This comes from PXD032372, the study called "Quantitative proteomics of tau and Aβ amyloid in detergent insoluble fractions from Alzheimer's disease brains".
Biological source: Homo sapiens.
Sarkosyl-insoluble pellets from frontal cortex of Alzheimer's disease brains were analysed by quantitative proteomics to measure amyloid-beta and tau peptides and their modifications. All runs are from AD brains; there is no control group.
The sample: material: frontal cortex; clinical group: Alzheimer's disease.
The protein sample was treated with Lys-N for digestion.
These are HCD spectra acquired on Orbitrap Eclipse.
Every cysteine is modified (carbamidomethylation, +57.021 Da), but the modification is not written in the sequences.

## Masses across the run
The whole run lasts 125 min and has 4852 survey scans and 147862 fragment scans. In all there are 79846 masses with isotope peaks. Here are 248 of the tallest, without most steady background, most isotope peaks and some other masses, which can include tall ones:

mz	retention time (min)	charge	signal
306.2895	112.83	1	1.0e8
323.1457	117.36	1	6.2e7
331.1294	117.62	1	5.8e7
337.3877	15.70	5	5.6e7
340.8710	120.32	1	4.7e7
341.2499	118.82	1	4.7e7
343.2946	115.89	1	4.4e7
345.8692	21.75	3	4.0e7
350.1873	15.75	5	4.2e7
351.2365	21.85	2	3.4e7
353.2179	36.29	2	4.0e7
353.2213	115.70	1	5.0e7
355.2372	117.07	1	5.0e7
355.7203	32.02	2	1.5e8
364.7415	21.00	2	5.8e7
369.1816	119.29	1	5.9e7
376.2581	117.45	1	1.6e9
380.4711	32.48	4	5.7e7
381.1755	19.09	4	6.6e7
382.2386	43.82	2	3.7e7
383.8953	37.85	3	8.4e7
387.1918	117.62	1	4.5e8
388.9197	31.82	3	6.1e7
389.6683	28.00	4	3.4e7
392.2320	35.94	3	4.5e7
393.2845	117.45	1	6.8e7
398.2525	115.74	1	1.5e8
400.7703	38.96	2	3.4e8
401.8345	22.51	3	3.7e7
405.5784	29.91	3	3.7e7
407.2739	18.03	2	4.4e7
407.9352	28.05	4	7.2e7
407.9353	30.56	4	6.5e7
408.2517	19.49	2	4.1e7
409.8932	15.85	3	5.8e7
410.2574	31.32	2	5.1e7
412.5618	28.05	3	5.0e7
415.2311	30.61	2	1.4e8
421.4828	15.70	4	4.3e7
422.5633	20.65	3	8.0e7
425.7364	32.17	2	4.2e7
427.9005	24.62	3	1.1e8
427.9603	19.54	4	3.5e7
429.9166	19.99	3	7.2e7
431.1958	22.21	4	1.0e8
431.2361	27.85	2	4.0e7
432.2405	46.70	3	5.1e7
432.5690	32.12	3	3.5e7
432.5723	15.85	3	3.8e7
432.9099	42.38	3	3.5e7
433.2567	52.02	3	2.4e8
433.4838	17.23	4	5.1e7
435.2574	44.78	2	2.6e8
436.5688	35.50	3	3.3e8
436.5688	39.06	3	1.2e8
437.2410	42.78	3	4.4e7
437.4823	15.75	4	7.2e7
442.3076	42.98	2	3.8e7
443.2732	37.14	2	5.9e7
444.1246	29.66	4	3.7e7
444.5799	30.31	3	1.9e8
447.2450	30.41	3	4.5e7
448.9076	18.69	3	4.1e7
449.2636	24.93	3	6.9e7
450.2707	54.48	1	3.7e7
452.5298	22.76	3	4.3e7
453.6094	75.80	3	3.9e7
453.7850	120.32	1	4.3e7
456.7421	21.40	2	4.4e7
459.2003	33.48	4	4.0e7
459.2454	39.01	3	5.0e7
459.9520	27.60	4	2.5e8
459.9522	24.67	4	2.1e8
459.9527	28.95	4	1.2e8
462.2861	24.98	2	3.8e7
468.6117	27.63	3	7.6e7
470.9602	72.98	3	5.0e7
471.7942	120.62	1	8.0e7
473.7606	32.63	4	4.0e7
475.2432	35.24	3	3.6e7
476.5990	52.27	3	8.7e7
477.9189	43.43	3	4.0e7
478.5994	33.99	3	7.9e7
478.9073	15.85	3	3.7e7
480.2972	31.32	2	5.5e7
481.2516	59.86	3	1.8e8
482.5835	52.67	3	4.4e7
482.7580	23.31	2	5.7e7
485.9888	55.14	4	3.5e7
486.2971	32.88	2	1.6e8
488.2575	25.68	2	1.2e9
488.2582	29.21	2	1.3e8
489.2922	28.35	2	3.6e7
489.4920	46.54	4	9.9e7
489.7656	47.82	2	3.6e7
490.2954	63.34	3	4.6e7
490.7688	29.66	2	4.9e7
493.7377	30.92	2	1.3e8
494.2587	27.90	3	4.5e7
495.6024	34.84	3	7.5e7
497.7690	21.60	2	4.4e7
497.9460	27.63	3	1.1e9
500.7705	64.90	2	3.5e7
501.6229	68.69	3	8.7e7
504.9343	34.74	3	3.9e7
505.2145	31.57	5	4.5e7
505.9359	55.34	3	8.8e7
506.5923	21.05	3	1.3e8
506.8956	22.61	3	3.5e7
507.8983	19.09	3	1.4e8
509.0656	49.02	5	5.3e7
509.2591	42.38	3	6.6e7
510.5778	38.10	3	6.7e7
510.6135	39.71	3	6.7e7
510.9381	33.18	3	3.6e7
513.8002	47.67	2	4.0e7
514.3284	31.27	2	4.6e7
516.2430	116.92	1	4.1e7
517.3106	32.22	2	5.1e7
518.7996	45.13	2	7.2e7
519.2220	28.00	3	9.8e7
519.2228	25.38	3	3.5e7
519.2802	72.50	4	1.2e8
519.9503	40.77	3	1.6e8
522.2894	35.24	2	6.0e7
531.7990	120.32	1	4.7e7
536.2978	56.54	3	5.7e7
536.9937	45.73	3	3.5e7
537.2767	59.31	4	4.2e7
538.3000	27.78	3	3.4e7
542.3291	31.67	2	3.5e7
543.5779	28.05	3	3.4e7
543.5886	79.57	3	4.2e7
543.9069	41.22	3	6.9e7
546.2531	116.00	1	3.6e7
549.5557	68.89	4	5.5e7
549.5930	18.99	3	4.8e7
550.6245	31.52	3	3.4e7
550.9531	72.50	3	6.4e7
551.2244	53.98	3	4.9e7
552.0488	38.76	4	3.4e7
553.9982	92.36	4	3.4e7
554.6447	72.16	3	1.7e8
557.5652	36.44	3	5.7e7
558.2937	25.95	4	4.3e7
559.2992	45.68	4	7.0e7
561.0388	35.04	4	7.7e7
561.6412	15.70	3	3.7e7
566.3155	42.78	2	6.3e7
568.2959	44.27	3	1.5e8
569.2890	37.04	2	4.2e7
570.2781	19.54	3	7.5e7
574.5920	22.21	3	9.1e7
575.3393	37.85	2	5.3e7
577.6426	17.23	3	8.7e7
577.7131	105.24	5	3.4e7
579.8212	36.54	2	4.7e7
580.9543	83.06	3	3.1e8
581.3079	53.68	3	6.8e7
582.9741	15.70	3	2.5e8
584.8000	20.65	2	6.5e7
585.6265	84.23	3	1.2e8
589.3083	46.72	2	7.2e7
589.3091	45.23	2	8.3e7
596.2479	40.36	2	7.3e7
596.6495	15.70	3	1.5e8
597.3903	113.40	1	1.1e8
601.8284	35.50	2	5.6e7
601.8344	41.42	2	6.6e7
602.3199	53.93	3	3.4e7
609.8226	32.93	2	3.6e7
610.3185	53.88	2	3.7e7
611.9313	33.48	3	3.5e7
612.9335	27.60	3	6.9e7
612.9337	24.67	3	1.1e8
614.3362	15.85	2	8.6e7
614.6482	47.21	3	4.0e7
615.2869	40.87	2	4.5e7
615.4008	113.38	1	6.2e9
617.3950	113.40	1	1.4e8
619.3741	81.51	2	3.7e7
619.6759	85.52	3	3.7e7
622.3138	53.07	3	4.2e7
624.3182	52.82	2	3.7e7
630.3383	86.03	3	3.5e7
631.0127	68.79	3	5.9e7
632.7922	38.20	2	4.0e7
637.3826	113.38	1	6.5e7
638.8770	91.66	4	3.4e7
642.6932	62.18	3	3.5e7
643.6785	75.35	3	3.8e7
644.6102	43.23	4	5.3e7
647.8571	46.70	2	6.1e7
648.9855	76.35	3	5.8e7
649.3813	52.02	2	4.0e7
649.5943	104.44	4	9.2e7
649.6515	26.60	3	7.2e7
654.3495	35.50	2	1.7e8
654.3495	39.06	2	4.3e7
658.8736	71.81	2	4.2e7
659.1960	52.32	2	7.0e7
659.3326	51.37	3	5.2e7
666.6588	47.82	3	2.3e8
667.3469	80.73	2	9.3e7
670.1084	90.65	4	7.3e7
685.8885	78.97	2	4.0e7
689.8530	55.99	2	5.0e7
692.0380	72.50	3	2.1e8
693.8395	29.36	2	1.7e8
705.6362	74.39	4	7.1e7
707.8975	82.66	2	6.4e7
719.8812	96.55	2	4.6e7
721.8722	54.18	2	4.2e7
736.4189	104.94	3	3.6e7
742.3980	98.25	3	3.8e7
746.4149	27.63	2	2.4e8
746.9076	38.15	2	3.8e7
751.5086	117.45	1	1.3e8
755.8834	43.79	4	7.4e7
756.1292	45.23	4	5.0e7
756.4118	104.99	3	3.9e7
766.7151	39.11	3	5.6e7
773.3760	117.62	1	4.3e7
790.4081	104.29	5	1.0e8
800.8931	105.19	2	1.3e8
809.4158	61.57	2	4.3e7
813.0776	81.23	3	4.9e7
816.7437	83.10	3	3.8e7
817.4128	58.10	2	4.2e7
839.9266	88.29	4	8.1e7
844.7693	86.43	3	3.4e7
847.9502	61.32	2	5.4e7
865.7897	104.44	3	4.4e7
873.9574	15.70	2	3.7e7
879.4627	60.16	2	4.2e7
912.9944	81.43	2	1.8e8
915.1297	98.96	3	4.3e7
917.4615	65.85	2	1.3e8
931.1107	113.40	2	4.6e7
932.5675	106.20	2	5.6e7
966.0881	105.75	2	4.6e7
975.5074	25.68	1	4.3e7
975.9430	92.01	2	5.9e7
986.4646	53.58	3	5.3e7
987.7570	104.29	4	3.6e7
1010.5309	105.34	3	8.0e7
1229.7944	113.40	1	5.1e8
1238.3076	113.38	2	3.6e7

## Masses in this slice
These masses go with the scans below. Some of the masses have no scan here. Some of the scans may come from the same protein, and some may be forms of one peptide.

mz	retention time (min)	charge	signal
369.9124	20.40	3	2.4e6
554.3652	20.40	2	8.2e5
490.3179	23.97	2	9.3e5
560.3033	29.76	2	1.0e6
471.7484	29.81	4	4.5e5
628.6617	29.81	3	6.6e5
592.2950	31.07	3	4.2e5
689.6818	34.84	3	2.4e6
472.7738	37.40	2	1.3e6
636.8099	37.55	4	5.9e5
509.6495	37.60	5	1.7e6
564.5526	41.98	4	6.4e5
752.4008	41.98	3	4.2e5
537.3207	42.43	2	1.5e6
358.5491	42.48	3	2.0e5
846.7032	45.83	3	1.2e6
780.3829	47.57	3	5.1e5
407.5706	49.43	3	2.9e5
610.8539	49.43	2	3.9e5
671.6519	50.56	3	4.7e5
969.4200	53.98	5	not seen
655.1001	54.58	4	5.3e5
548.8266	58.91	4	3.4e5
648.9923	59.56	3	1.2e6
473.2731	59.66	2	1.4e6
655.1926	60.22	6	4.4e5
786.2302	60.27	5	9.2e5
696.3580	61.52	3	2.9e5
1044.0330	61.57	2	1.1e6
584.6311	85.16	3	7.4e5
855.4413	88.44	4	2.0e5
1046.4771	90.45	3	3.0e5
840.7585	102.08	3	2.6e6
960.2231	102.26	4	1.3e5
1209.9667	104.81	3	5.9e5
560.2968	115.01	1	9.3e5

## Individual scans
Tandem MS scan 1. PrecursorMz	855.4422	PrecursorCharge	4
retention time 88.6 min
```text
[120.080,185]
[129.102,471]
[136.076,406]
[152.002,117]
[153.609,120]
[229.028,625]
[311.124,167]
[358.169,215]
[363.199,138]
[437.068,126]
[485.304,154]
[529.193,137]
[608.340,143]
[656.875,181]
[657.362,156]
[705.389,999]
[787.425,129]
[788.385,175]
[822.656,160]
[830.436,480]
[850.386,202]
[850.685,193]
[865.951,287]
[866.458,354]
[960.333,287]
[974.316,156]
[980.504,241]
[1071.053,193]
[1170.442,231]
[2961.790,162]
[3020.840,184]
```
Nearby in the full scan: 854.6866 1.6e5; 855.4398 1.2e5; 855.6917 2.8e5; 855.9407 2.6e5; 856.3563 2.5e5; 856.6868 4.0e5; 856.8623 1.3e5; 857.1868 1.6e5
Best hit: KFSPIEEAKDVESDLASYPPPAVSSSLVSRGR
P(correct): 60%
Interpreted peaks: 705.389 y14 2+ | 830.436 y16 2+ | 136.076 imm. Y | 866.458 y17 2+ iso1 | 865.951 y17 2+ | 120.080 imm. F | 656.875 y13 2+ | 788.385 b14 2+ | 608.340 y12 2+ | 363.199 b3

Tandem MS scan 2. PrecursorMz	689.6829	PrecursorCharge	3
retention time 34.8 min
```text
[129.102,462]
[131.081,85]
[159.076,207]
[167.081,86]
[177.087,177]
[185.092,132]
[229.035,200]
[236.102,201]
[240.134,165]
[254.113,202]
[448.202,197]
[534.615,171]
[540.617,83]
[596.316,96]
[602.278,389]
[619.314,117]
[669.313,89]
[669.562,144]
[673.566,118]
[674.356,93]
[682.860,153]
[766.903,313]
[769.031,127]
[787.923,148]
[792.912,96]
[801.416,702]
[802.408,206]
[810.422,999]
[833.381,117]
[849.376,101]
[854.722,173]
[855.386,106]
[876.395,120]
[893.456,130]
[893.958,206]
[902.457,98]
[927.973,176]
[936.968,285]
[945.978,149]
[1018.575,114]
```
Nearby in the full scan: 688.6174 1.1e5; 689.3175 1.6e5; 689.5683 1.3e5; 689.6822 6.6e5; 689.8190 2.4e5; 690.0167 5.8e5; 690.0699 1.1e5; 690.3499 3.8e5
Best hit: KETQDPLKLHSSPASPSSAS
P(correct): 90%
Interpreted peaks: 810.422 b15 2+ | 801.416 b15-H2O 2+ | 602.278 b5 | 766.903 b14 2+ | 936.968 b18-H2O 2+ | 159.076 y2-H2O | 893.958 b17-NH3 2+ | 448.202 y5 | 177.087 y2 | 240.134 b2-H2O | 682.860 b12 2+ | 945.978 b18 2+ | 185.092 internal SP | 893.456 b17-H2O 2+ | 619.314 y13-H2O 2+ | 902.457 b17 2+ | 674.356 b12-NH3 2+ | 167.081 internal SP-H2O

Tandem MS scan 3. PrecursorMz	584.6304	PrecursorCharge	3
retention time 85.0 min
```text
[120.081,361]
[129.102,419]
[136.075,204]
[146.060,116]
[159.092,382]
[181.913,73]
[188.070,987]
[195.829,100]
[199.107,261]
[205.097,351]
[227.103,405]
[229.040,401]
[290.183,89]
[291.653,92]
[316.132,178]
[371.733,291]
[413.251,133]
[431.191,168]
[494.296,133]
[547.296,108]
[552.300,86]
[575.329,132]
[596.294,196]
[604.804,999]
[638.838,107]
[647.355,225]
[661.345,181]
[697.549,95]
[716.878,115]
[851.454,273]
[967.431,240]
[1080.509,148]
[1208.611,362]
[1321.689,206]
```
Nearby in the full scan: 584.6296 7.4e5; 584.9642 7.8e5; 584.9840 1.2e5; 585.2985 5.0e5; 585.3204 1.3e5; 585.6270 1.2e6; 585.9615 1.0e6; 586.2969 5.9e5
Best hit: KLFRFASENDLPEW
P(correct): 90%
Interpreted peaks: 604.804 b10 2+ | 227.103 internal PE | 159.092 imm. W | 1208.611 b10 | 120.081 imm. F | 205.097 y1 | 199.107 internal PE-CO | 1321.689 b11 | 596.294 b10-NH3 2+ | 661.345 b11 2+ | 316.132 y2-H2O | 431.191 y3 | 547.296 b9 2+

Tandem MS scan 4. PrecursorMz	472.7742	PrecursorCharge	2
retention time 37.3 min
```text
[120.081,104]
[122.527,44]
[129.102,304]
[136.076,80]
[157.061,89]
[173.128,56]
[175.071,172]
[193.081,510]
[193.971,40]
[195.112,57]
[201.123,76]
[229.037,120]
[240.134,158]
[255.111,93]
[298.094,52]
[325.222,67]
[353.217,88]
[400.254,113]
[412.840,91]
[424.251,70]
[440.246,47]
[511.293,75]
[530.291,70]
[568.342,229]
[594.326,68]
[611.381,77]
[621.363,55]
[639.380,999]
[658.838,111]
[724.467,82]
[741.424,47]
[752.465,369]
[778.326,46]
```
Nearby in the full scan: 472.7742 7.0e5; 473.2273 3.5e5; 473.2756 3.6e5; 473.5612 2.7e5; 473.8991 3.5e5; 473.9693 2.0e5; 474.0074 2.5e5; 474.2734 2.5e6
Best hit: KSLAPAAISS
P(correct): 90%
Interpreted peaks: 639.380 b7 | 193.081 y2 | 752.465 b8 | 568.342 b6 | 175.071 y2-H2O | 240.134 internal APA | 400.254 b4 | 353.217 internal LAPA | 724.467 a8 | 611.381 a7 | 201.123 internal SL | 173.128 internal SL-CO | 621.363 b7-H2O | 440.246 internal PAAIS

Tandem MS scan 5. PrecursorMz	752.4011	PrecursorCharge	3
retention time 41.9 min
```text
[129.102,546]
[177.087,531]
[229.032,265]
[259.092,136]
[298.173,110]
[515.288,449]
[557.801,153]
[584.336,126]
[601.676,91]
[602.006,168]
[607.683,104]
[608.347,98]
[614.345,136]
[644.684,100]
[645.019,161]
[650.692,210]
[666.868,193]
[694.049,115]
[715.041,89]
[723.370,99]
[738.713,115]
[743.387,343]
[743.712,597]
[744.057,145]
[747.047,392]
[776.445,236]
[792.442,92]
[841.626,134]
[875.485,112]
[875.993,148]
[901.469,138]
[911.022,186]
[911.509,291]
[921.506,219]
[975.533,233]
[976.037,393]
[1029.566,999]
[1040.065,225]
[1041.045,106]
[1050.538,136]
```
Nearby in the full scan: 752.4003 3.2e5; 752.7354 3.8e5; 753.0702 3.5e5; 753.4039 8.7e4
Best hit: KTLQRSLSDPKPLSPTAEESA
P(correct): 90%
Interpreted peaks: 1029.566 b9 | 177.087 y2 | 515.288 b9 2+ | 976.037 b18 2+ iso1 | 776.445 b14 2+ | 975.533 b18 2+ | 1040.065 b19 2+ | 911.022 b17 2+

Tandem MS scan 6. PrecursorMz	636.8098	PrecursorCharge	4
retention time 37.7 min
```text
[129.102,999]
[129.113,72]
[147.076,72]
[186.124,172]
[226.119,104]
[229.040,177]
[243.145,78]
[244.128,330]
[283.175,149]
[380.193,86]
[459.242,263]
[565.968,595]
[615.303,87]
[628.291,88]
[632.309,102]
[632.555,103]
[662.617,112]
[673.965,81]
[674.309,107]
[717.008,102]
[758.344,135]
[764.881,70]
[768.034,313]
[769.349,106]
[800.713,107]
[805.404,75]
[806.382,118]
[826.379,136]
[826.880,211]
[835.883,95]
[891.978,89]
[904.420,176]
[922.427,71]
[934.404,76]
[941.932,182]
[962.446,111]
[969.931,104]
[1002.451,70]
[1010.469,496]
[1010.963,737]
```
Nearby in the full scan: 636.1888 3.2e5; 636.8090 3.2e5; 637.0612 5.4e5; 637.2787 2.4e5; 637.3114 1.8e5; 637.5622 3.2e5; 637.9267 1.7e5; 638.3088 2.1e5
Best hit: KNPGKPDGVNYIRTDEEGDFRH
P(correct): 90%
Interpreted peaks: 1010.963 y17 2+ iso1 | 1010.469 y17 2+ | 768.034 y20 3+ | 459.242 y3 | 826.880 y13 2+ iso1 | 904.420 y15 2+ | 283.175 internal PGK | 826.379 y13 2+ | 769.349 y12 2+ | 226.119 b2-NH3 | 632.555 precursor-NH3 4+ | 632.309 precursor-H2O 4+ | 380.193 b4-NH3 | 673.965 y17 3+ | 243.145 b2 | 129.113 imm. R

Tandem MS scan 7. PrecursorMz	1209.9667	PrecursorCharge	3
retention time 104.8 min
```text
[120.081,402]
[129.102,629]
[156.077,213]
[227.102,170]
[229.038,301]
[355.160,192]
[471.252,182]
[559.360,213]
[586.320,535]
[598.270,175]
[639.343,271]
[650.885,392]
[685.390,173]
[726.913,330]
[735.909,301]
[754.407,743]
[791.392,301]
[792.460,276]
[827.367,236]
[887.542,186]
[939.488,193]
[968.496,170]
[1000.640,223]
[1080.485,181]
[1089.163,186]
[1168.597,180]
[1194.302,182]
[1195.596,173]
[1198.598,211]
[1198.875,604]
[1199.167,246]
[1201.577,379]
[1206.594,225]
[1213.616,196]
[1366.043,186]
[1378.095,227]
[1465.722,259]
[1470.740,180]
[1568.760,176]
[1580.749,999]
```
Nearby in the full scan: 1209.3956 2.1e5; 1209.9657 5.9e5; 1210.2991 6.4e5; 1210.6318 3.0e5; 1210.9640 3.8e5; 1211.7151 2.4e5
Best hit: KLFGLGASLLTQASTLMSVQPEADTQGQPAPSKGTP picked at isotope +1
P(correct): 90%
Interpreted peaks: 1580.749 y16 | 754.407 y8 | 586.320 y6 | 120.081 imm. F | 650.885 b13 2+ | 792.460 b16-H2O 2+ | 639.343 y7-H2O | 559.360 b5 | 939.488 y10 | 355.160 internal QPE | 887.542 b9 | 471.252 y5-H2O | 1168.597 y12 | 1470.740 y29 2+ | 685.390 b14-H2O 2+ | 227.102 internal PE

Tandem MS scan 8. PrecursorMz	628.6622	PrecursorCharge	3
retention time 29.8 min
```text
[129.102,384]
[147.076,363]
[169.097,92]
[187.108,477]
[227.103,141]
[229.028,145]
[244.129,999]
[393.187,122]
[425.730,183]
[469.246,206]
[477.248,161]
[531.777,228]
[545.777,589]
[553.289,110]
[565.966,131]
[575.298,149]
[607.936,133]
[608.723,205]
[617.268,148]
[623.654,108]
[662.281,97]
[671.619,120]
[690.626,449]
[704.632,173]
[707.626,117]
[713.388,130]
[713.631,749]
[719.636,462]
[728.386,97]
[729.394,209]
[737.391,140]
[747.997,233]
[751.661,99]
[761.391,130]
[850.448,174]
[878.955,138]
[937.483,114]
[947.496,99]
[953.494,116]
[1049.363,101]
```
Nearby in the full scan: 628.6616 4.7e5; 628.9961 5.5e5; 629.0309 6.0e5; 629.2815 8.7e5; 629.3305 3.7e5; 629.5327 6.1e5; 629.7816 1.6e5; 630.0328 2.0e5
Best hit: KSQQQLHSPALSPAHSPA
P(correct): 90%
Interpreted peaks: 187.108 y2 | 469.246 b8 2+ | 425.730 b7 2+ | 850.448 b7 | 737.391 b14 2+ | 713.388 b6 | 761.391 y8-H2O | 393.187 y4-H2O | 937.483 b8 | 553.289 b10 2+ | 947.496 y10 | 728.386 b14-H2O 2+ | 169.097 y2-H2O

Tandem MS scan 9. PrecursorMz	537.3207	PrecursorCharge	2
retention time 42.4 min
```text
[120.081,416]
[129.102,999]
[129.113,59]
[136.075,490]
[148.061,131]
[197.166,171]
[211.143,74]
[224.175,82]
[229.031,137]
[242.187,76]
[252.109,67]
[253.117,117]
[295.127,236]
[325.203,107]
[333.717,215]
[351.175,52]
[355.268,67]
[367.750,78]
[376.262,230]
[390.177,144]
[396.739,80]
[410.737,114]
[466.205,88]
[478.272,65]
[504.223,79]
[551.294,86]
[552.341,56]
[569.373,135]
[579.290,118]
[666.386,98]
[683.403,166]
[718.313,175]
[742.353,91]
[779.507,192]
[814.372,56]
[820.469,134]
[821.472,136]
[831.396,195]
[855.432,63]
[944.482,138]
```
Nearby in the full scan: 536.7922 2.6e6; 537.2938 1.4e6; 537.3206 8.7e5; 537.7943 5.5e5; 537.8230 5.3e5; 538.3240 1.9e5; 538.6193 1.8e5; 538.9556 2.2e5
Best hit: KKVVNPLFE
P(correct): 90%
Interpreted peaks: 120.081 imm. F | 295.127 y2 | 333.717 b6 2+ | 779.507 b7 | 569.373 b5 | 148.061 y1 | 325.203 b6-NH3 2+
Likely co-fragmented peptide: KLIDVNHYA (2+, m/z 536.79): 242.187 b2 | 253.117 y2 | 355.268 b3 | 390.177 y3 | 683.403 b6 | 718.313 y6 | 831.396 y7 | 944.482 y8

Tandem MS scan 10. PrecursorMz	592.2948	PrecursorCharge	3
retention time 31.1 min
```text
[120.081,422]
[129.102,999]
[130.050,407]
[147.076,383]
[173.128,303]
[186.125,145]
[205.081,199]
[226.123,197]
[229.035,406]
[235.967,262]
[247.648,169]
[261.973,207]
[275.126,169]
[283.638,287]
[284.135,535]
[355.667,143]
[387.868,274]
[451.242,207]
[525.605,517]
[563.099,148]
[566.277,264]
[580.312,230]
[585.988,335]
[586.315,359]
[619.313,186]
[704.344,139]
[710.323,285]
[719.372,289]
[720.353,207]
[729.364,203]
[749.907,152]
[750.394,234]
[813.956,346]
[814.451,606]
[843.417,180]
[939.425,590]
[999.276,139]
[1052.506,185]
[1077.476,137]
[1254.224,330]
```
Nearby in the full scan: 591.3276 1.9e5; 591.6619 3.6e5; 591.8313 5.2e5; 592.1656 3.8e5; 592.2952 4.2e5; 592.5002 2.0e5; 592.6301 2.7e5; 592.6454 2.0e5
Best hit: KKQAELDEEEKEIDA
P(correct): 90%
Interpreted peaks: 129.102 b2 2+ | 720.353 b12-H2O 2+ | 729.364 b12 2+ | 205.081 y2 | 843.417 b14 2+ | 704.344 y6 | 1077.476 y9

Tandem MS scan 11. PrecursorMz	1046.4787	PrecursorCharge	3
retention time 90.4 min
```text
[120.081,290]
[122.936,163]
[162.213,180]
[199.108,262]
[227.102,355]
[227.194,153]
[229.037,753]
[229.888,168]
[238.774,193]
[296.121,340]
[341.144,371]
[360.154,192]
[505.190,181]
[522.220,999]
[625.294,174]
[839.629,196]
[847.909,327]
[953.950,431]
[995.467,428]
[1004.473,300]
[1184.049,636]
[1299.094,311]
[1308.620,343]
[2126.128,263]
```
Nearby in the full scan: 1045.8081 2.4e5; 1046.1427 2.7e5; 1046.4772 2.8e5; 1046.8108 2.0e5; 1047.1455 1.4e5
Best hit: unidentified

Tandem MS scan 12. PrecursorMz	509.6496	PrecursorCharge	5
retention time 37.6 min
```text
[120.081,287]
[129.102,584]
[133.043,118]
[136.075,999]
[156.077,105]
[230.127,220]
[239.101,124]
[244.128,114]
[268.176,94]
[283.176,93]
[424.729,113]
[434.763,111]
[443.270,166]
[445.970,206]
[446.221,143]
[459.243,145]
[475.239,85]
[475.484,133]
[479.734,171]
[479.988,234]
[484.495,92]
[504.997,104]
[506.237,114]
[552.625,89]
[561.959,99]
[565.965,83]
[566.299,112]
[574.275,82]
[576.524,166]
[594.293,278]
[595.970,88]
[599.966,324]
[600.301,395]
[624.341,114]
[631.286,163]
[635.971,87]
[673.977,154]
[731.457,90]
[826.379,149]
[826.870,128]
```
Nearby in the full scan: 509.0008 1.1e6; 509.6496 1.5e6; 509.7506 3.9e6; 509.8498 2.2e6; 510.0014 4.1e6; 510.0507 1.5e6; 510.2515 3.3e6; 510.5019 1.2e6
The same neutral mass as scan 6, in a different charge state and at about the same time. Shared peaks include scan 6's y3, y13 2+ and y17 3+.
Best hit: KNPGKPDGVNYIRTDEEGDFRH
P(correct): 90%
Interpreted peaks: 136.075 imm. Y | 120.081 imm. F | 230.127 y3 2+ | 631.286 y5 | 673.977 y17 3+ | 826.379 y13 2+ | 459.243 y3 | 506.237 precursor-NH3 5+ | 156.077 y1 | 283.176 internal PGK | 552.625 b15 3+ | 574.275 y4

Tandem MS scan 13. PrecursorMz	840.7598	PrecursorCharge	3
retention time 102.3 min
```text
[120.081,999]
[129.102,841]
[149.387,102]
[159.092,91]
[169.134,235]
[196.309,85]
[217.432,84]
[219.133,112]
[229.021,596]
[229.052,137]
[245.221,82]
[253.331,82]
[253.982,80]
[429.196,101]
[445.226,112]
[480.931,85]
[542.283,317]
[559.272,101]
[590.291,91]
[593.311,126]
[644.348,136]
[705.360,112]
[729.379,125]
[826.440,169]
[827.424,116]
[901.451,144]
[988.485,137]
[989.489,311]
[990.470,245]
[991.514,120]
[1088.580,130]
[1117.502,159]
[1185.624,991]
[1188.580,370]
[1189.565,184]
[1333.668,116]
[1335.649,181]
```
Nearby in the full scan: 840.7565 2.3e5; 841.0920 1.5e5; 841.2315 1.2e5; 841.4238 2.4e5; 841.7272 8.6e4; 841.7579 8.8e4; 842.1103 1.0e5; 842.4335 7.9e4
Best hit: KFDLNSPWEAFPVYRQPPESL
P(correct): 99%
Interpreted peaks: 120.081 imm. F | 1185.624 y10 | 1188.580 b10 | 542.283 y5 | 989.489 y8 | 1335.649 b11 | 826.440 y7 | 988.485 b8 | 644.348 internal PVYRQ | 1088.580 y9 | 593.311 y10 2+ | 445.226 y4 | 705.360 b6 | 219.133 y2 | 559.272 b9 2+ | 159.092 imm. W

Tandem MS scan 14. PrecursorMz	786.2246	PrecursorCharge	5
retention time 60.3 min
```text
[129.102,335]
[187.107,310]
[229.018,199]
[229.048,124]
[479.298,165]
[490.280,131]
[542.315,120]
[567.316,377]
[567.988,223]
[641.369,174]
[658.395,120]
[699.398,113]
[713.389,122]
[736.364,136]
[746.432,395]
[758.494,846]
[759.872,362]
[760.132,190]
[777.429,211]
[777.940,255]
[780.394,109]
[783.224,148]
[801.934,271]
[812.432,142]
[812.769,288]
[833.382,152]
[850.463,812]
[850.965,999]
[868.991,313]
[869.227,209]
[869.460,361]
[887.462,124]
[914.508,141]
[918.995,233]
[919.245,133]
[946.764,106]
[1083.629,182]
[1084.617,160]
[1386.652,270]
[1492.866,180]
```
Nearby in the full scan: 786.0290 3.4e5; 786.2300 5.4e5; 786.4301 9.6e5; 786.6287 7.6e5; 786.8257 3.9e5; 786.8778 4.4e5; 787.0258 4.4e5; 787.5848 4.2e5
Best hit: KRLLEGSLGEPTPLPPPTSQ(+0.98)QPPVGAPHRASGTSPLKQ
P(correct): 25%
Alternative assignments: KRLLEGSLGEPTPLPPPTSQQPPVGAPHRASGTSPLKQ picked at isotope +1 (10%); KRLLEGSLGEPTPLPPPTSQQ(+0.98)PPVGAPHRASGTSPLKQ (10%); KRLLEGSLGEPTPLPPPTSQQPPVGAPHRASGTSPLKQ(+0.98) (5%)
Interpreted peaks (best match): 850.965 y17 2+ iso1 | 850.463 y17 2+ | 746.432 b14 2+ | 567.316 y17 3+ | 812.769 y24 3+ | 801.934 y16 2+ | 1083.629 b10 | 641.369 b12 2+ | 914.508 y18 2+ | 713.389 y7-NH3 | 542.315 b10 2+ | 780.394 y23 3+

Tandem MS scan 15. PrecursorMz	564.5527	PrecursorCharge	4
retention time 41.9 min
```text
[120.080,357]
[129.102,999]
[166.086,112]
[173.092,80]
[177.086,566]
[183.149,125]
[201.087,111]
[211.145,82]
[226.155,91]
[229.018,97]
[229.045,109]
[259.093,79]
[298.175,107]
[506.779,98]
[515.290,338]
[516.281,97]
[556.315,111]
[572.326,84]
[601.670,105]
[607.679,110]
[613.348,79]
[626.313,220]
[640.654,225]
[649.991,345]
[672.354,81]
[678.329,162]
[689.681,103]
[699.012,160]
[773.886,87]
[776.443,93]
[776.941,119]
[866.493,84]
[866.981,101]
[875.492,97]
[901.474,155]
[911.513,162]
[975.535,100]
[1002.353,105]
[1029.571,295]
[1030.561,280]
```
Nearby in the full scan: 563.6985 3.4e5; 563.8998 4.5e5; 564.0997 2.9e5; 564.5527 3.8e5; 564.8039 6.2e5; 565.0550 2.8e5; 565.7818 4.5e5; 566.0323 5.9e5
The same neutral mass as scan 5, in a different charge state and at about the same time. Shared peaks include scan 5's b9, b9 2+, b14 2+, b18 2+ and y2.
Best hit: KTLQRSLSDPKPLSPTAEESA
P(correct): 90%
Interpreted peaks: 177.086 y2 | 515.290 b9 2+ | 1029.571 b9 | 776.941 b14 2+ iso1 | 607.679 b17 3+ | 298.175 internal PLS | 866.981 b16-NH3 2+ | 975.535 b18 2+ | 506.779 b9-NH3 2+ | 875.492 b16 2+ | 776.443 b14 2+ | 866.493 b16-H2O 2+

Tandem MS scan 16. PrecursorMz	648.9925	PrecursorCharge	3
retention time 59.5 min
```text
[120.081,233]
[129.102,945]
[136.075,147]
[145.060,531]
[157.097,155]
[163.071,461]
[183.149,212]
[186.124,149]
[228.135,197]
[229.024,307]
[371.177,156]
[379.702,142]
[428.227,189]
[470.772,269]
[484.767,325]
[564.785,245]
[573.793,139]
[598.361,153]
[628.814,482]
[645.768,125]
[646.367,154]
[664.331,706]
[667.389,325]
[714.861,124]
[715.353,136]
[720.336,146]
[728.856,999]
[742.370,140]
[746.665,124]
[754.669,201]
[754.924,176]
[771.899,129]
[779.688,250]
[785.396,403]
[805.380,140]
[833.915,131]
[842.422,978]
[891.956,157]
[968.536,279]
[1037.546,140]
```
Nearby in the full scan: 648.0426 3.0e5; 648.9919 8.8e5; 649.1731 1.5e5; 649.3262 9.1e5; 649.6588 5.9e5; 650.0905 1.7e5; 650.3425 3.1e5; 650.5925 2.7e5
Best hit: KERAICPLCQAELNVGS
P(correct): 99%
Interpreted peaks: 728.856 b12 2+ | 842.422 b14 2+ | 129.102 internal VG-CO | 664.331 b11 2+ | 145.060 y2-H2O | 628.814 b10 2+ | 163.071 y2 | 785.396 b13 2+ | 484.767 b8 2+ | 968.536 b8 | 564.785 b9 2+ | 228.135 internal LN | 428.227 b7 2+ | 891.956 b15 2+ | 371.177 internal ICP | 157.097 internal VG | 598.361 b5 | 720.336 b12-NH3 2+ | 379.702 b6 2+ | 833.915 b14-NH3 2+

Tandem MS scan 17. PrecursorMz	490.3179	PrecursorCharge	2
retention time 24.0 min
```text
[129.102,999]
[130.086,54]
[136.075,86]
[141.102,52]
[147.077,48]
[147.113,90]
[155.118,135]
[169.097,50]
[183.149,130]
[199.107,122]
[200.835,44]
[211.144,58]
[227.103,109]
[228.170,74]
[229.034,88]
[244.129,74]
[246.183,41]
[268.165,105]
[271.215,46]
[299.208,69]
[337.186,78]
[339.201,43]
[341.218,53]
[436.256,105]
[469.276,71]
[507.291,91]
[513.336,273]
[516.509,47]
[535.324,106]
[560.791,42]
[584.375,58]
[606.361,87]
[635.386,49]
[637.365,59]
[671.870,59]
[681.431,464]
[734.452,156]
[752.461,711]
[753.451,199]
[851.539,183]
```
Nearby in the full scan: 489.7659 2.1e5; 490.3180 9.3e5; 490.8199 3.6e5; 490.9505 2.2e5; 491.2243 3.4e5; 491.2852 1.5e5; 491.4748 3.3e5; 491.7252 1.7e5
Best hit: KVAPAPAVVK
P(correct): 99%
Interpreted peaks: 129.102 y1-H2O | 752.461 y8 | 681.431 y7 | 513.336 y5 | 851.539 y9 | 734.452 b8 | 535.324 internal PAPAVV | 268.165 internal VAP | 436.256 internal PAPAV | 147.113 y1 | 337.186 internal APAP | 228.170 b2 | 299.208 b3 | 211.144 b2-NH3 | 584.375 y6 | 130.086 y1-NH3 | 341.218 y7 2+ | 141.102 internal AP-CO | 169.097 internal AP | 635.386 b7 | 271.215 a3 | 339.201 internal VAPA | 246.183 y2

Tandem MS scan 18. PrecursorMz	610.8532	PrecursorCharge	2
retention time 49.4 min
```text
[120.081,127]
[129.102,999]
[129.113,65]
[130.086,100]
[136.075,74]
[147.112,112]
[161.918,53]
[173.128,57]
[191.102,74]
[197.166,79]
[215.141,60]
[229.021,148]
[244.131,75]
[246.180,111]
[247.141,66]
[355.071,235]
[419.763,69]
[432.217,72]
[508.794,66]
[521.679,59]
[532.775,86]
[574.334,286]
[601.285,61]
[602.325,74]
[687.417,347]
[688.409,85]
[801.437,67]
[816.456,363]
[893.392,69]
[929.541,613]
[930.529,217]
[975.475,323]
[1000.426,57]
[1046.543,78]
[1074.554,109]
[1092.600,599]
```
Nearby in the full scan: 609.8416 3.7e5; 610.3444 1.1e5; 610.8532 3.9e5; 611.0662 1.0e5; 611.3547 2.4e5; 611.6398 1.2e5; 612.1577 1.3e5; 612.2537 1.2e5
Best hit: KYLELGITQR
P(correct): 99%
Interpreted peaks: 929.541 y8 | 1092.600 y9 | 816.456 y7 | 687.417 y6 | 574.334 y5 | 136.075 imm. Y | 129.113 imm. R

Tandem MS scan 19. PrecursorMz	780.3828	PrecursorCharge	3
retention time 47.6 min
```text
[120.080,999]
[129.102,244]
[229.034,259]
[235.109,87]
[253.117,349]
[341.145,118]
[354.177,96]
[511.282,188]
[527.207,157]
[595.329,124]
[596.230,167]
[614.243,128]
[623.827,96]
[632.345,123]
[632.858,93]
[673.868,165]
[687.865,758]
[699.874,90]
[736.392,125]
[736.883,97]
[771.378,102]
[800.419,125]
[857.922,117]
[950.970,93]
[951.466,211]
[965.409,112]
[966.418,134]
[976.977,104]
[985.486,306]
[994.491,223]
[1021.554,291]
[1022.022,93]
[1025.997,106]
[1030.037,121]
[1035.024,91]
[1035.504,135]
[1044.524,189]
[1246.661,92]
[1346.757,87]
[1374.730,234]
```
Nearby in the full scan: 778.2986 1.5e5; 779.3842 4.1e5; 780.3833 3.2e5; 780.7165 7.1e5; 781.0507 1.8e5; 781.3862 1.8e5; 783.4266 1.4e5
Best hit: KAGARPGGTPGAPAGQPGADGESVFS
P(correct): 90%
Interpreted peaks: 120.080 b3-H2O 2+ | 687.865 b16 2+ | 253.117 y2 | 985.486 b23-H2O 2+ | 1021.554 b12 | 1374.730 b16 | 994.491 b23 2+ | 951.466 b22 2+ iso1 | 511.282 b12 2+ | 527.207 internal PGADGE | 1035.504 b24-NH3 2+ | 966.418 y10 iso1 | 736.392 b17 2+ | 800.419 b19 2+ | 595.329 b14 2+ | 341.145 internal PGAD | 857.922 b20 2+ | 965.409 y10 | 623.827 b15 2+ | 354.177 internal PAGQ | 950.970 b22 2+ | 1246.661 b15 | 1035.024 b24-H2O 2+ | 235.109 y2-H2O

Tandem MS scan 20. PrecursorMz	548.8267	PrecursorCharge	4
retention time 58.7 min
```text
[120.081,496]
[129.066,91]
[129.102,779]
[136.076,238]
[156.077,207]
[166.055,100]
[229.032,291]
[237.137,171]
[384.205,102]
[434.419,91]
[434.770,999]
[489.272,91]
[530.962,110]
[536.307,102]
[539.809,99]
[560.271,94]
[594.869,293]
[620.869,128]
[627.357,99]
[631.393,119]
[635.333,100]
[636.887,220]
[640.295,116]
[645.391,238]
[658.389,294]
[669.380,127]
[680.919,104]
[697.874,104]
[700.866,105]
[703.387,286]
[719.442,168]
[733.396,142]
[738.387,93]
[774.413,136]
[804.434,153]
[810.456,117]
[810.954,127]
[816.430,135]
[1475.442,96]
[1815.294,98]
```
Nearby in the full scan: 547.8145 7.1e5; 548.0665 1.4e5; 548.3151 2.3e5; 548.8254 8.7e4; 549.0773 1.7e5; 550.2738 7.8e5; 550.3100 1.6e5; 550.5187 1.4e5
Best hit: KRPPVLRAGVNTVTTLVENK
P(correct): 90%
Interpreted peaks: 129.102 y1-H2O | 594.869 b11 2+ | 703.387 y6 | 645.391 b12 2+ | 636.887 b12-NH3 2+ | 804.434 y7 | 489.272 y4

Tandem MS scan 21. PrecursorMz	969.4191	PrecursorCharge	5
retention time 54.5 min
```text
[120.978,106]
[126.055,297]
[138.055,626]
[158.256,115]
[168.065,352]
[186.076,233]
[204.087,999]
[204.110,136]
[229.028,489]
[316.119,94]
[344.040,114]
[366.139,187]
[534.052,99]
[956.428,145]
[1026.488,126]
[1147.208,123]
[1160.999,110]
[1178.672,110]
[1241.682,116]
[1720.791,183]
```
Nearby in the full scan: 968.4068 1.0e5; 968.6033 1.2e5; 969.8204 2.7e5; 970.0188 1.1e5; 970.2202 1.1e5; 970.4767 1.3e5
Best hit: unassigned

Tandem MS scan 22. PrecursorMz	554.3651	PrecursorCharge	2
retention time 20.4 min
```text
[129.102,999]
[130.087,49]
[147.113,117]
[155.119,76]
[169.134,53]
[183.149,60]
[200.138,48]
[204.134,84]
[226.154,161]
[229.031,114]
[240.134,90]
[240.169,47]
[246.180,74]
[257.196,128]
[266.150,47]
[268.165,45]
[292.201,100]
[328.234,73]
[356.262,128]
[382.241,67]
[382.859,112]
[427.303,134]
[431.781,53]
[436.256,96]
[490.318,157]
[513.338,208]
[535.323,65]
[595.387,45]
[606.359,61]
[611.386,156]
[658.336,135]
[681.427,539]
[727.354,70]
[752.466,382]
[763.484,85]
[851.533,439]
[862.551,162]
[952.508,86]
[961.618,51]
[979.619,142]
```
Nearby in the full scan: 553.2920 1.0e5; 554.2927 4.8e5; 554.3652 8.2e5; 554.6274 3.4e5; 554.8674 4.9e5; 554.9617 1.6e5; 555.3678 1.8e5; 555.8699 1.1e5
Relative to scan 17, this peptide measures about 128.09 Da heavier. The peaks in common include that scan's y1, y2, y5, y7, y8 and y9. Shifted by that mass: scan 17's b2 to 356.262 (b3 here), b3 to 427.303 (b4 here), b7 to 763.484 (b8 here), b8 to 862.551 (b9 here).
Best hit: KKVAPAPAVVK
P(correct): 99%
Interpreted peaks: 129.102 y1-H2O | 681.427 y7 | 851.533 y9 | 752.466 y8 | 513.338 y5 | 862.551 b9 | 490.318 y10 2+ | 979.619 y10 | 427.303 b4 | 257.196 b2 | 356.262 b3 | 147.113 y1 | 436.256 internal PAPAV | 240.134 internal APA | 763.484 b8 | 246.180 y2 | 382.241 b8 2+ | 535.323 internal PAPAVV | 431.781 b9 2+ | 961.618 b10 | 130.087 y1-NH3 | 240.169 b2-NH3 | 266.150 internal PAP | 268.165 internal VAP | 595.387 b6

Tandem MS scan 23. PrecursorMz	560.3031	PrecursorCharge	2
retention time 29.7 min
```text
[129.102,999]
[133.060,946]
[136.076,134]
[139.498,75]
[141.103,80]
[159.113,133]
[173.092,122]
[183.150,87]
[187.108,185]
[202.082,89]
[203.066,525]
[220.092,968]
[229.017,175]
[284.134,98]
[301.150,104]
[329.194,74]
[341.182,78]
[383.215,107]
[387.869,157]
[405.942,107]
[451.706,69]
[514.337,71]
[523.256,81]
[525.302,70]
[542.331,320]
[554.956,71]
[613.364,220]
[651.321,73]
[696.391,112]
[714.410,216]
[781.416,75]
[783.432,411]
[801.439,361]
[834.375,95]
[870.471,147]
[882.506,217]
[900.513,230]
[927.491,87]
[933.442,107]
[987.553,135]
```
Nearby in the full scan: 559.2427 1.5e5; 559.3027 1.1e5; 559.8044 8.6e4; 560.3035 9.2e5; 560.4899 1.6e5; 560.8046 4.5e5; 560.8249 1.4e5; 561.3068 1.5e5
Best hit: KLSNVATSVSN
P(correct): 99%
Interpreted peaks: 220.092 y2 | 133.060 y1 | 203.066 y2-NH3 | 783.432 b8-H2O | 801.439 b8 | 542.331 b5 | 900.513 b9 | 613.364 b6 | 882.506 b9-H2O | 714.410 b7 | 187.108 internal SV | 987.553 b10 | 159.113 internal SV-CO | 173.092 internal AT | 301.150 y3-H2O | 202.082 y2-H2O | 514.337 a5 | 525.302 b5-NH3

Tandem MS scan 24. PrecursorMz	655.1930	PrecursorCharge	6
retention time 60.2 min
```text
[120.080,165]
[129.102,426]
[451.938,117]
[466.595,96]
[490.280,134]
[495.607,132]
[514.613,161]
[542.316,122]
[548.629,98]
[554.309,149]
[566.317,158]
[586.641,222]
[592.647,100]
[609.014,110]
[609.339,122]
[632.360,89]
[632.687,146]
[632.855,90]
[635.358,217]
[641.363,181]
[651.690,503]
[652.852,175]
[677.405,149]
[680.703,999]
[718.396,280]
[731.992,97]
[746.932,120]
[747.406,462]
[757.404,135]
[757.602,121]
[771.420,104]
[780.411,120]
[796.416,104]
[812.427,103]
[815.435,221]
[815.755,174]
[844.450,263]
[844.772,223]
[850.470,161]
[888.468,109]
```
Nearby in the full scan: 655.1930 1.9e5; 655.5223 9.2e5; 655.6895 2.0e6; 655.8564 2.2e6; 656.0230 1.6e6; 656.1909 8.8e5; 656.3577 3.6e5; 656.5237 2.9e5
Best hit: KRLLEGSLGEPTPLPPPTSQQPPVGAPHRASGTSPLKQ
P(correct): 60%
Interpreted peaks: 641.363 b12 2+ | 850.470 y17 2+ | 542.316 b10 2+ | 888.468 y9 | 812.427 y24 3+ | 632.855 b12-NH3 2+ | 632.360 b12-H2O 2+

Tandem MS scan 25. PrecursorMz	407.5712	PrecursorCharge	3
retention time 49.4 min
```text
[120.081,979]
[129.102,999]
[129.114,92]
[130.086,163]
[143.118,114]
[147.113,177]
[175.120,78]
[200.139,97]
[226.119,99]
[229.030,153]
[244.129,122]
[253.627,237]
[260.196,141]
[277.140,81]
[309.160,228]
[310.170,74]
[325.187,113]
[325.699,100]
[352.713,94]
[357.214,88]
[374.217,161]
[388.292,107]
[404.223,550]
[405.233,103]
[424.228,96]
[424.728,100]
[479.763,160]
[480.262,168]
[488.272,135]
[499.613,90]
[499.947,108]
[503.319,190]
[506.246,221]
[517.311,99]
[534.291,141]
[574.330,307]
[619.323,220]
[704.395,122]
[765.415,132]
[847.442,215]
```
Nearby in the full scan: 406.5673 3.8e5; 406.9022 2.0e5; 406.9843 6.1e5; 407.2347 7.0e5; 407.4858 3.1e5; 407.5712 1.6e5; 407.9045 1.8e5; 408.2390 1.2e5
Best hit: KYLELGITQR
P(correct): 99%
Interpreted peaks: 404.223 y3 | 574.330 y5 | 534.291 b4 | 704.395 b6 | 517.311 y4 | 129.114 imm. R | 175.120 y1

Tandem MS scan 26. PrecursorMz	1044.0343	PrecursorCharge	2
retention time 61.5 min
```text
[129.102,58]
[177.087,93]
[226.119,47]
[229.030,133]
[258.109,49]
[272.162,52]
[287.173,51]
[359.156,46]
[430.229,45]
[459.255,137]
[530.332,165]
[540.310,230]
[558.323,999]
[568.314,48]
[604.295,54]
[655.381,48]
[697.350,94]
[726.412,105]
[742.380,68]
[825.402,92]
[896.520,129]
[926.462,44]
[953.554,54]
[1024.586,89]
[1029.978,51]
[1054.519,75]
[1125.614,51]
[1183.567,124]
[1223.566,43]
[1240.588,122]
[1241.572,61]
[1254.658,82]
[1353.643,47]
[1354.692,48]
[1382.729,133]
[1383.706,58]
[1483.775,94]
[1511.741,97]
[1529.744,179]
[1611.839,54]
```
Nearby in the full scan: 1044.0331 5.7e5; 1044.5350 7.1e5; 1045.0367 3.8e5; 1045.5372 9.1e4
Best hit: KSATAVPAGLGATEQTQEGLTG
P(correct): 99%
Interpreted peaks: 558.323 b6 | 540.310 b6-H2O | 1529.744 y16 | 530.332 a6 | 459.255 b5 | 1382.729 b15 | 896.520 b10 | 726.412 b8 | 1511.741 y16-H2O | 1483.775 b16 | 177.087 y2 | 1024.586 b12 | 1254.658 b14 | 742.380 b16 2+ | 604.295 y6 | 953.554 b11 | 1611.839 b17 | 272.162 y3-H2O | 287.173 b3 | 1125.614 b13 | 258.109 internal EQ | 655.381 b7 | 226.119 internal PAG | 359.156 internal TEQ

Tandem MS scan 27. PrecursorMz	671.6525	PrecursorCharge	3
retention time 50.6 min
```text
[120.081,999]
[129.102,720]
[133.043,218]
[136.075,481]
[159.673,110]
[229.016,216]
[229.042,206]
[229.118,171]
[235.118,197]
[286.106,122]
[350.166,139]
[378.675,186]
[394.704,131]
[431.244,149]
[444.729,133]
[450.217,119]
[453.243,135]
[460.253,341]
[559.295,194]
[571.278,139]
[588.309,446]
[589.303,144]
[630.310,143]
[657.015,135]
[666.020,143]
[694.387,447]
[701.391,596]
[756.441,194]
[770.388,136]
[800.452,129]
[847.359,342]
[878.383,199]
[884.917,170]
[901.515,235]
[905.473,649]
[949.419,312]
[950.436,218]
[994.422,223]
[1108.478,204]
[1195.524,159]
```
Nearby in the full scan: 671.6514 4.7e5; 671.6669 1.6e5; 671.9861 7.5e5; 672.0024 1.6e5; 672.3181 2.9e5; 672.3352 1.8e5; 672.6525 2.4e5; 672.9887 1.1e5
Best hit: KVCNQCGFNPNPHLTQV
P(correct): 90%
Interpreted peaks: 120.081 imm. F | 905.473 y8 | 694.387 y6 | 847.359 b7 | 994.422 b8 | 133.043 imm. C(cam) | 1108.478 b9 | 559.295 internal PNPHL | 229.118 y2-NH3 | 630.310 b5 | 453.243 y8 2+ | 444.729 y8-NH3 2+
Likely co-fragmented peptide: KSSGAGSTSDAYTVIQVGRE (3+, m/z 671.67): 460.253 y4 | 588.309 y5 | 701.391 y6 | 878.383 b10 | 901.515 y8 | 949.419 b11

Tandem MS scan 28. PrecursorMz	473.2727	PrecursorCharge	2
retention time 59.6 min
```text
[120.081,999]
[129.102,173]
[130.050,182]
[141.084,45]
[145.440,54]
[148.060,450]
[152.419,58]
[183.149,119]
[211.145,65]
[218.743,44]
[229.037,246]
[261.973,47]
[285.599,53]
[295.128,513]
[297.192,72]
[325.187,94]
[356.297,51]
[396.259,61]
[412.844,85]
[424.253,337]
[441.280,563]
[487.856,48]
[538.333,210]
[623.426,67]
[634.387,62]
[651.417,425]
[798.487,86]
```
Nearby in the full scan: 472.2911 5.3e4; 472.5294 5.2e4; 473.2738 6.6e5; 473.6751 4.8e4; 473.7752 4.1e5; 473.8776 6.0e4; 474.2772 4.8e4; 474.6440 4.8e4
Compared with scan 9, the neutral mass is about 128.10 Da lighter. Recurring here: scan 9's y1 and y2. Shifted by that mass: scan 9's b5 to 441.280 (b4 here), b7 to 651.417 (b6 here).
Best hit: KVVNPLFE
P(correct): 99%
Interpreted peaks: 120.081 imm. F | 441.280 b4 | 295.128 y2 | 148.060 y1 | 651.417 b6 | 424.253 b4-NH3 | 538.333 b5 | 130.050 y1-H2O | 325.187 internal NPL | 798.487 b7 | 623.426 a6 | 211.145 b2-NH3 | 634.387 b6-NH3

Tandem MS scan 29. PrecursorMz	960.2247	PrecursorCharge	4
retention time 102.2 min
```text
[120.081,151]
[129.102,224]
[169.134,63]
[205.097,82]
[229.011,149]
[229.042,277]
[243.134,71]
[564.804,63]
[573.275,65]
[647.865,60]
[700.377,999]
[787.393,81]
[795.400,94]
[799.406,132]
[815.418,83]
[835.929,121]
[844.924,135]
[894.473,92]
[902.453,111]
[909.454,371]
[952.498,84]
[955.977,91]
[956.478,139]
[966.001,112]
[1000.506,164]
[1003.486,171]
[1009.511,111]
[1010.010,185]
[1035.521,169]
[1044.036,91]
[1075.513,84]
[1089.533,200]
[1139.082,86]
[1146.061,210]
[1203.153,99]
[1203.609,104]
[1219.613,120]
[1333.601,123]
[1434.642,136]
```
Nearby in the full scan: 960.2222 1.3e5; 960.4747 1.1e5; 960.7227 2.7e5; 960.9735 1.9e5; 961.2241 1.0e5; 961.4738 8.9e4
Best hit: KSSNRTPVVQEFESVELSCIITDSQTSDPRIEW
P(correct): 90%
Interpreted peaks: 700.377 y5 | 909.454 b16 2+ | 1146.061 b20 2+ | 1089.533 b19 2+ | 1010.010 b18 2+ iso1 | 1003.486 y8 | 1000.506 b18-H2O 2+ | 120.081 imm. F | 1434.642 y12 | 844.924 b15 2+ | 1333.601 y11 | 835.929 b15-H2O 2+ | 966.001 b17 2+ | 1009.511 b18 2+ | 902.453 y7 | 795.400 b14 2+ | 955.977 precursor-NH3 4+ | 1075.513 y18 2+ | 815.418 y6 | 205.097 y1 | 243.134 internal EL

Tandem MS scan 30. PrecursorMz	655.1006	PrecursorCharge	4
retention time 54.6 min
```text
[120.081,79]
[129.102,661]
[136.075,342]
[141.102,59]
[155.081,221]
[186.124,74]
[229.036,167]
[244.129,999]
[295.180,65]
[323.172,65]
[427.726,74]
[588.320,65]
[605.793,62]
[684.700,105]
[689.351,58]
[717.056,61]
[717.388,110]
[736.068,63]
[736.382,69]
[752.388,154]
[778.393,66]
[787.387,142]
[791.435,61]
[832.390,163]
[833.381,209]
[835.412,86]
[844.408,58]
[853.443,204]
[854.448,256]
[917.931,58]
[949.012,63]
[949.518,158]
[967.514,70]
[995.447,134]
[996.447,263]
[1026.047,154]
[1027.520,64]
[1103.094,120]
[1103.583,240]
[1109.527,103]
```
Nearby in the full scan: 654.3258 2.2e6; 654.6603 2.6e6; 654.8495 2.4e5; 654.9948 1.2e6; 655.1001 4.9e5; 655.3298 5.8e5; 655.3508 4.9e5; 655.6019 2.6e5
Best hit: KIVFNDASKEAGPKPLGSGPGPGPAPGA picked at isotope +1
P(correct): 60%
Interpreted peaks: 244.129 y3 | 949.518 b19 2+ iso1 | 1026.047 b21 2+ | 1103.094 b23 2+ | 717.388 b6 | 120.081 imm. F | 323.172 internal PGPA | 949.012 b19 2+

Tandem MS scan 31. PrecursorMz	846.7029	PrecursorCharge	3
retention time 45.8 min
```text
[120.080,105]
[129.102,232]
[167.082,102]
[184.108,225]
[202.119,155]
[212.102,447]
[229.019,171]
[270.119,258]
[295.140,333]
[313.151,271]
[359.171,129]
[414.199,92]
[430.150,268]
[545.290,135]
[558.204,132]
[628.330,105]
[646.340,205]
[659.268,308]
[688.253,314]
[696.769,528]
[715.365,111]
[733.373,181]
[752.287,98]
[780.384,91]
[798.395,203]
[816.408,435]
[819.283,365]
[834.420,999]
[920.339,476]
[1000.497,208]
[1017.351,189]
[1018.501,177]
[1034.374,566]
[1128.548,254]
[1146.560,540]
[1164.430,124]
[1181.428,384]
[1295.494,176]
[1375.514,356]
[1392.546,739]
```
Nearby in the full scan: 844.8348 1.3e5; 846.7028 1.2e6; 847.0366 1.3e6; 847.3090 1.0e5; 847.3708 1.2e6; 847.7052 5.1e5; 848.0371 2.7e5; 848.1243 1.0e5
Best hit: KTSDLTSTPSQPNFNTCTQCHN
P(correct): 99%
Interpreted peaks: 834.420 b8 | 1392.546 y11 | 1034.374 y8 | 1146.560 b11 | 696.769 y11 2+ | 920.339 y7 | 212.102 internal PN | 816.408 b8-H2O | 1181.428 y9 | 819.283 y6 | 1375.514 y11-NH3 | 295.140 internal PSQ-H2O | 688.253 y11-NH3 2+ | 659.268 y5 | 313.151 internal PSQ | 430.150 y3 | 270.119 y2 | 1128.548 b11-H2O | 184.108 internal PN-CO | 1000.497 b10-H2O | 646.340 b6 | 1017.351 y8-NH3 | 733.373 b7 | 1018.501 b10 | 1295.494 y10 | 545.290 b5 | 558.204 y4 | 359.171 internal PNF | 1164.430 y9-NH3 | 715.365 b7-H2O | 628.330 b6-H2O | 120.080 imm. F | 752.287 y12-NH3 2+ | 414.199 b4-H2O

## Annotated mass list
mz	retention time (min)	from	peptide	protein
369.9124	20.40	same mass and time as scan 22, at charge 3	KKVAPAPAVVK	RPL7A
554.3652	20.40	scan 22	KKVAPAPAVVK	RPL7A
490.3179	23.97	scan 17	KVAPAPAVVK	RPL7A
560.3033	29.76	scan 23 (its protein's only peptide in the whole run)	KLSNVATSVSN	SLC32A1 (rests on one peptide)
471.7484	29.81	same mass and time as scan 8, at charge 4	KSQQQLHSPALSPAHSPA	BSN
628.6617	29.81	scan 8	KSQQQLHSPALSPAHSPA	BSN
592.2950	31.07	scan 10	KKQAELDEEEKEIDA	BSN (or a close relative)
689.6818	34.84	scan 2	KETQDPLKLHSSPASPSSAS	BSN
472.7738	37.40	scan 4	KSLAPAAISS	BSN
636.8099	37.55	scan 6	KNPGKPDGVNYIRTDEEGDFRH	JAM3
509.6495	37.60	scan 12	KNPGKPDGVNYIRTDEEGDFRH	JAM3
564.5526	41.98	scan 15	KTLQRSLSDPKPLSPTAEESA	BSN
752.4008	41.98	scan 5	KTLQRSLSDPKPLSPTAEESA	BSN
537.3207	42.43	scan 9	KKVVNPLFE	RPL7A
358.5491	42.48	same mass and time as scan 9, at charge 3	KKVVNPLFE	RPL7A
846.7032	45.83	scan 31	KTSDLTSTPSQPNFNTCTQCHN	BSN
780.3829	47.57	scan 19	KAGARPGGTPGAPAGQPGADGESVFS	BSN
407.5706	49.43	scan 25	KYLELGITQR	BSN
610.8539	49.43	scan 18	KYLELGITQR	BSN
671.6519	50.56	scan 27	KVCNQCGFNPNPHLTQV	BSN
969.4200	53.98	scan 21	unlabelled	-
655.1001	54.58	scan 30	KIVFNDASKEAGPKPLGSGPGPGPAPGA picked at isotope +1 (uncertain)	BSN, if the peptide is right
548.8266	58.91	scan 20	KRPPVLRAGVNTVTTLVENK	RPL7A
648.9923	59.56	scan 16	KERAICPLCQAELNVGS	BSN
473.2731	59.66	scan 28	KVVNPLFE	RPL7A
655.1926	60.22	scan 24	KRLLEGSLGEPTPLPPPTSQQPPVGAPHRASGTSPLKQ (uncertain)	BSN, if the peptide is right
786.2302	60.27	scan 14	KRLLEGSLGEPTPLPPPTSQ(+0.98)QPPVGAPHRASGTSPLKQ (only a guess)	BSN, if the peptide is right
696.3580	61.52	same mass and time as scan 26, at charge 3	KSATAVPAGLGATEQTQEGLTG	BSN
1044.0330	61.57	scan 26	KSATAVPAGLGATEQTQEGLTG	BSN
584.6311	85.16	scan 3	KLFRFASENDLPEW	RANBP1
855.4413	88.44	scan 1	KFSPIEEAKDVESDLASYPPPAVSSSLVSRGR (uncertain)	BSN, if the peptide is right
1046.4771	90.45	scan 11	unlabelled	-
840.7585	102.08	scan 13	KFDLNSPWEAFPVYRQPPESL	NDUFS3
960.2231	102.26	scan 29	KSSNRTPVVQEFESVELSCIITDSQTSDPRIEW	JAM3
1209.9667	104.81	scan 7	KLFGLGASLLTQASTLMSVQPEADTQGQPAPSKGTP picked at isotope +1	BSN
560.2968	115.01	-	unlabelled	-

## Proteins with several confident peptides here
- Scans 2, 4, 5, 7, 8, 10, 15, 16, 18, 19, 25, 26, 27 and 31: 12 peptides of Protein bassoon (BSN, Q9UPA5). These scans cover residues 174-212, 237-254, 327-384, 460-476, 1348-1367, 2844-2864, 2960-2974, 2977-2986, 3346-3355 and 3872-3897 of its 3926 residues. 1 of the peptides could also come from a close relative. Scans 1, 14, 24 and 30 may belong here too.
- Scans 6, 12 and 29: 2 peptides of Junctional adhesion molecule C (JAM3, Q9BX67). These scans cover residues 35-67 and 283-304 of its 310 residues.
- Scans 9, 17, 20, 22 and 28: 5 peptides of Large ribosomal subunit protein eL8 (RPL7A, P62424). These scans cover residues 10-20, 25-33 and 131-150 of its 266 residues.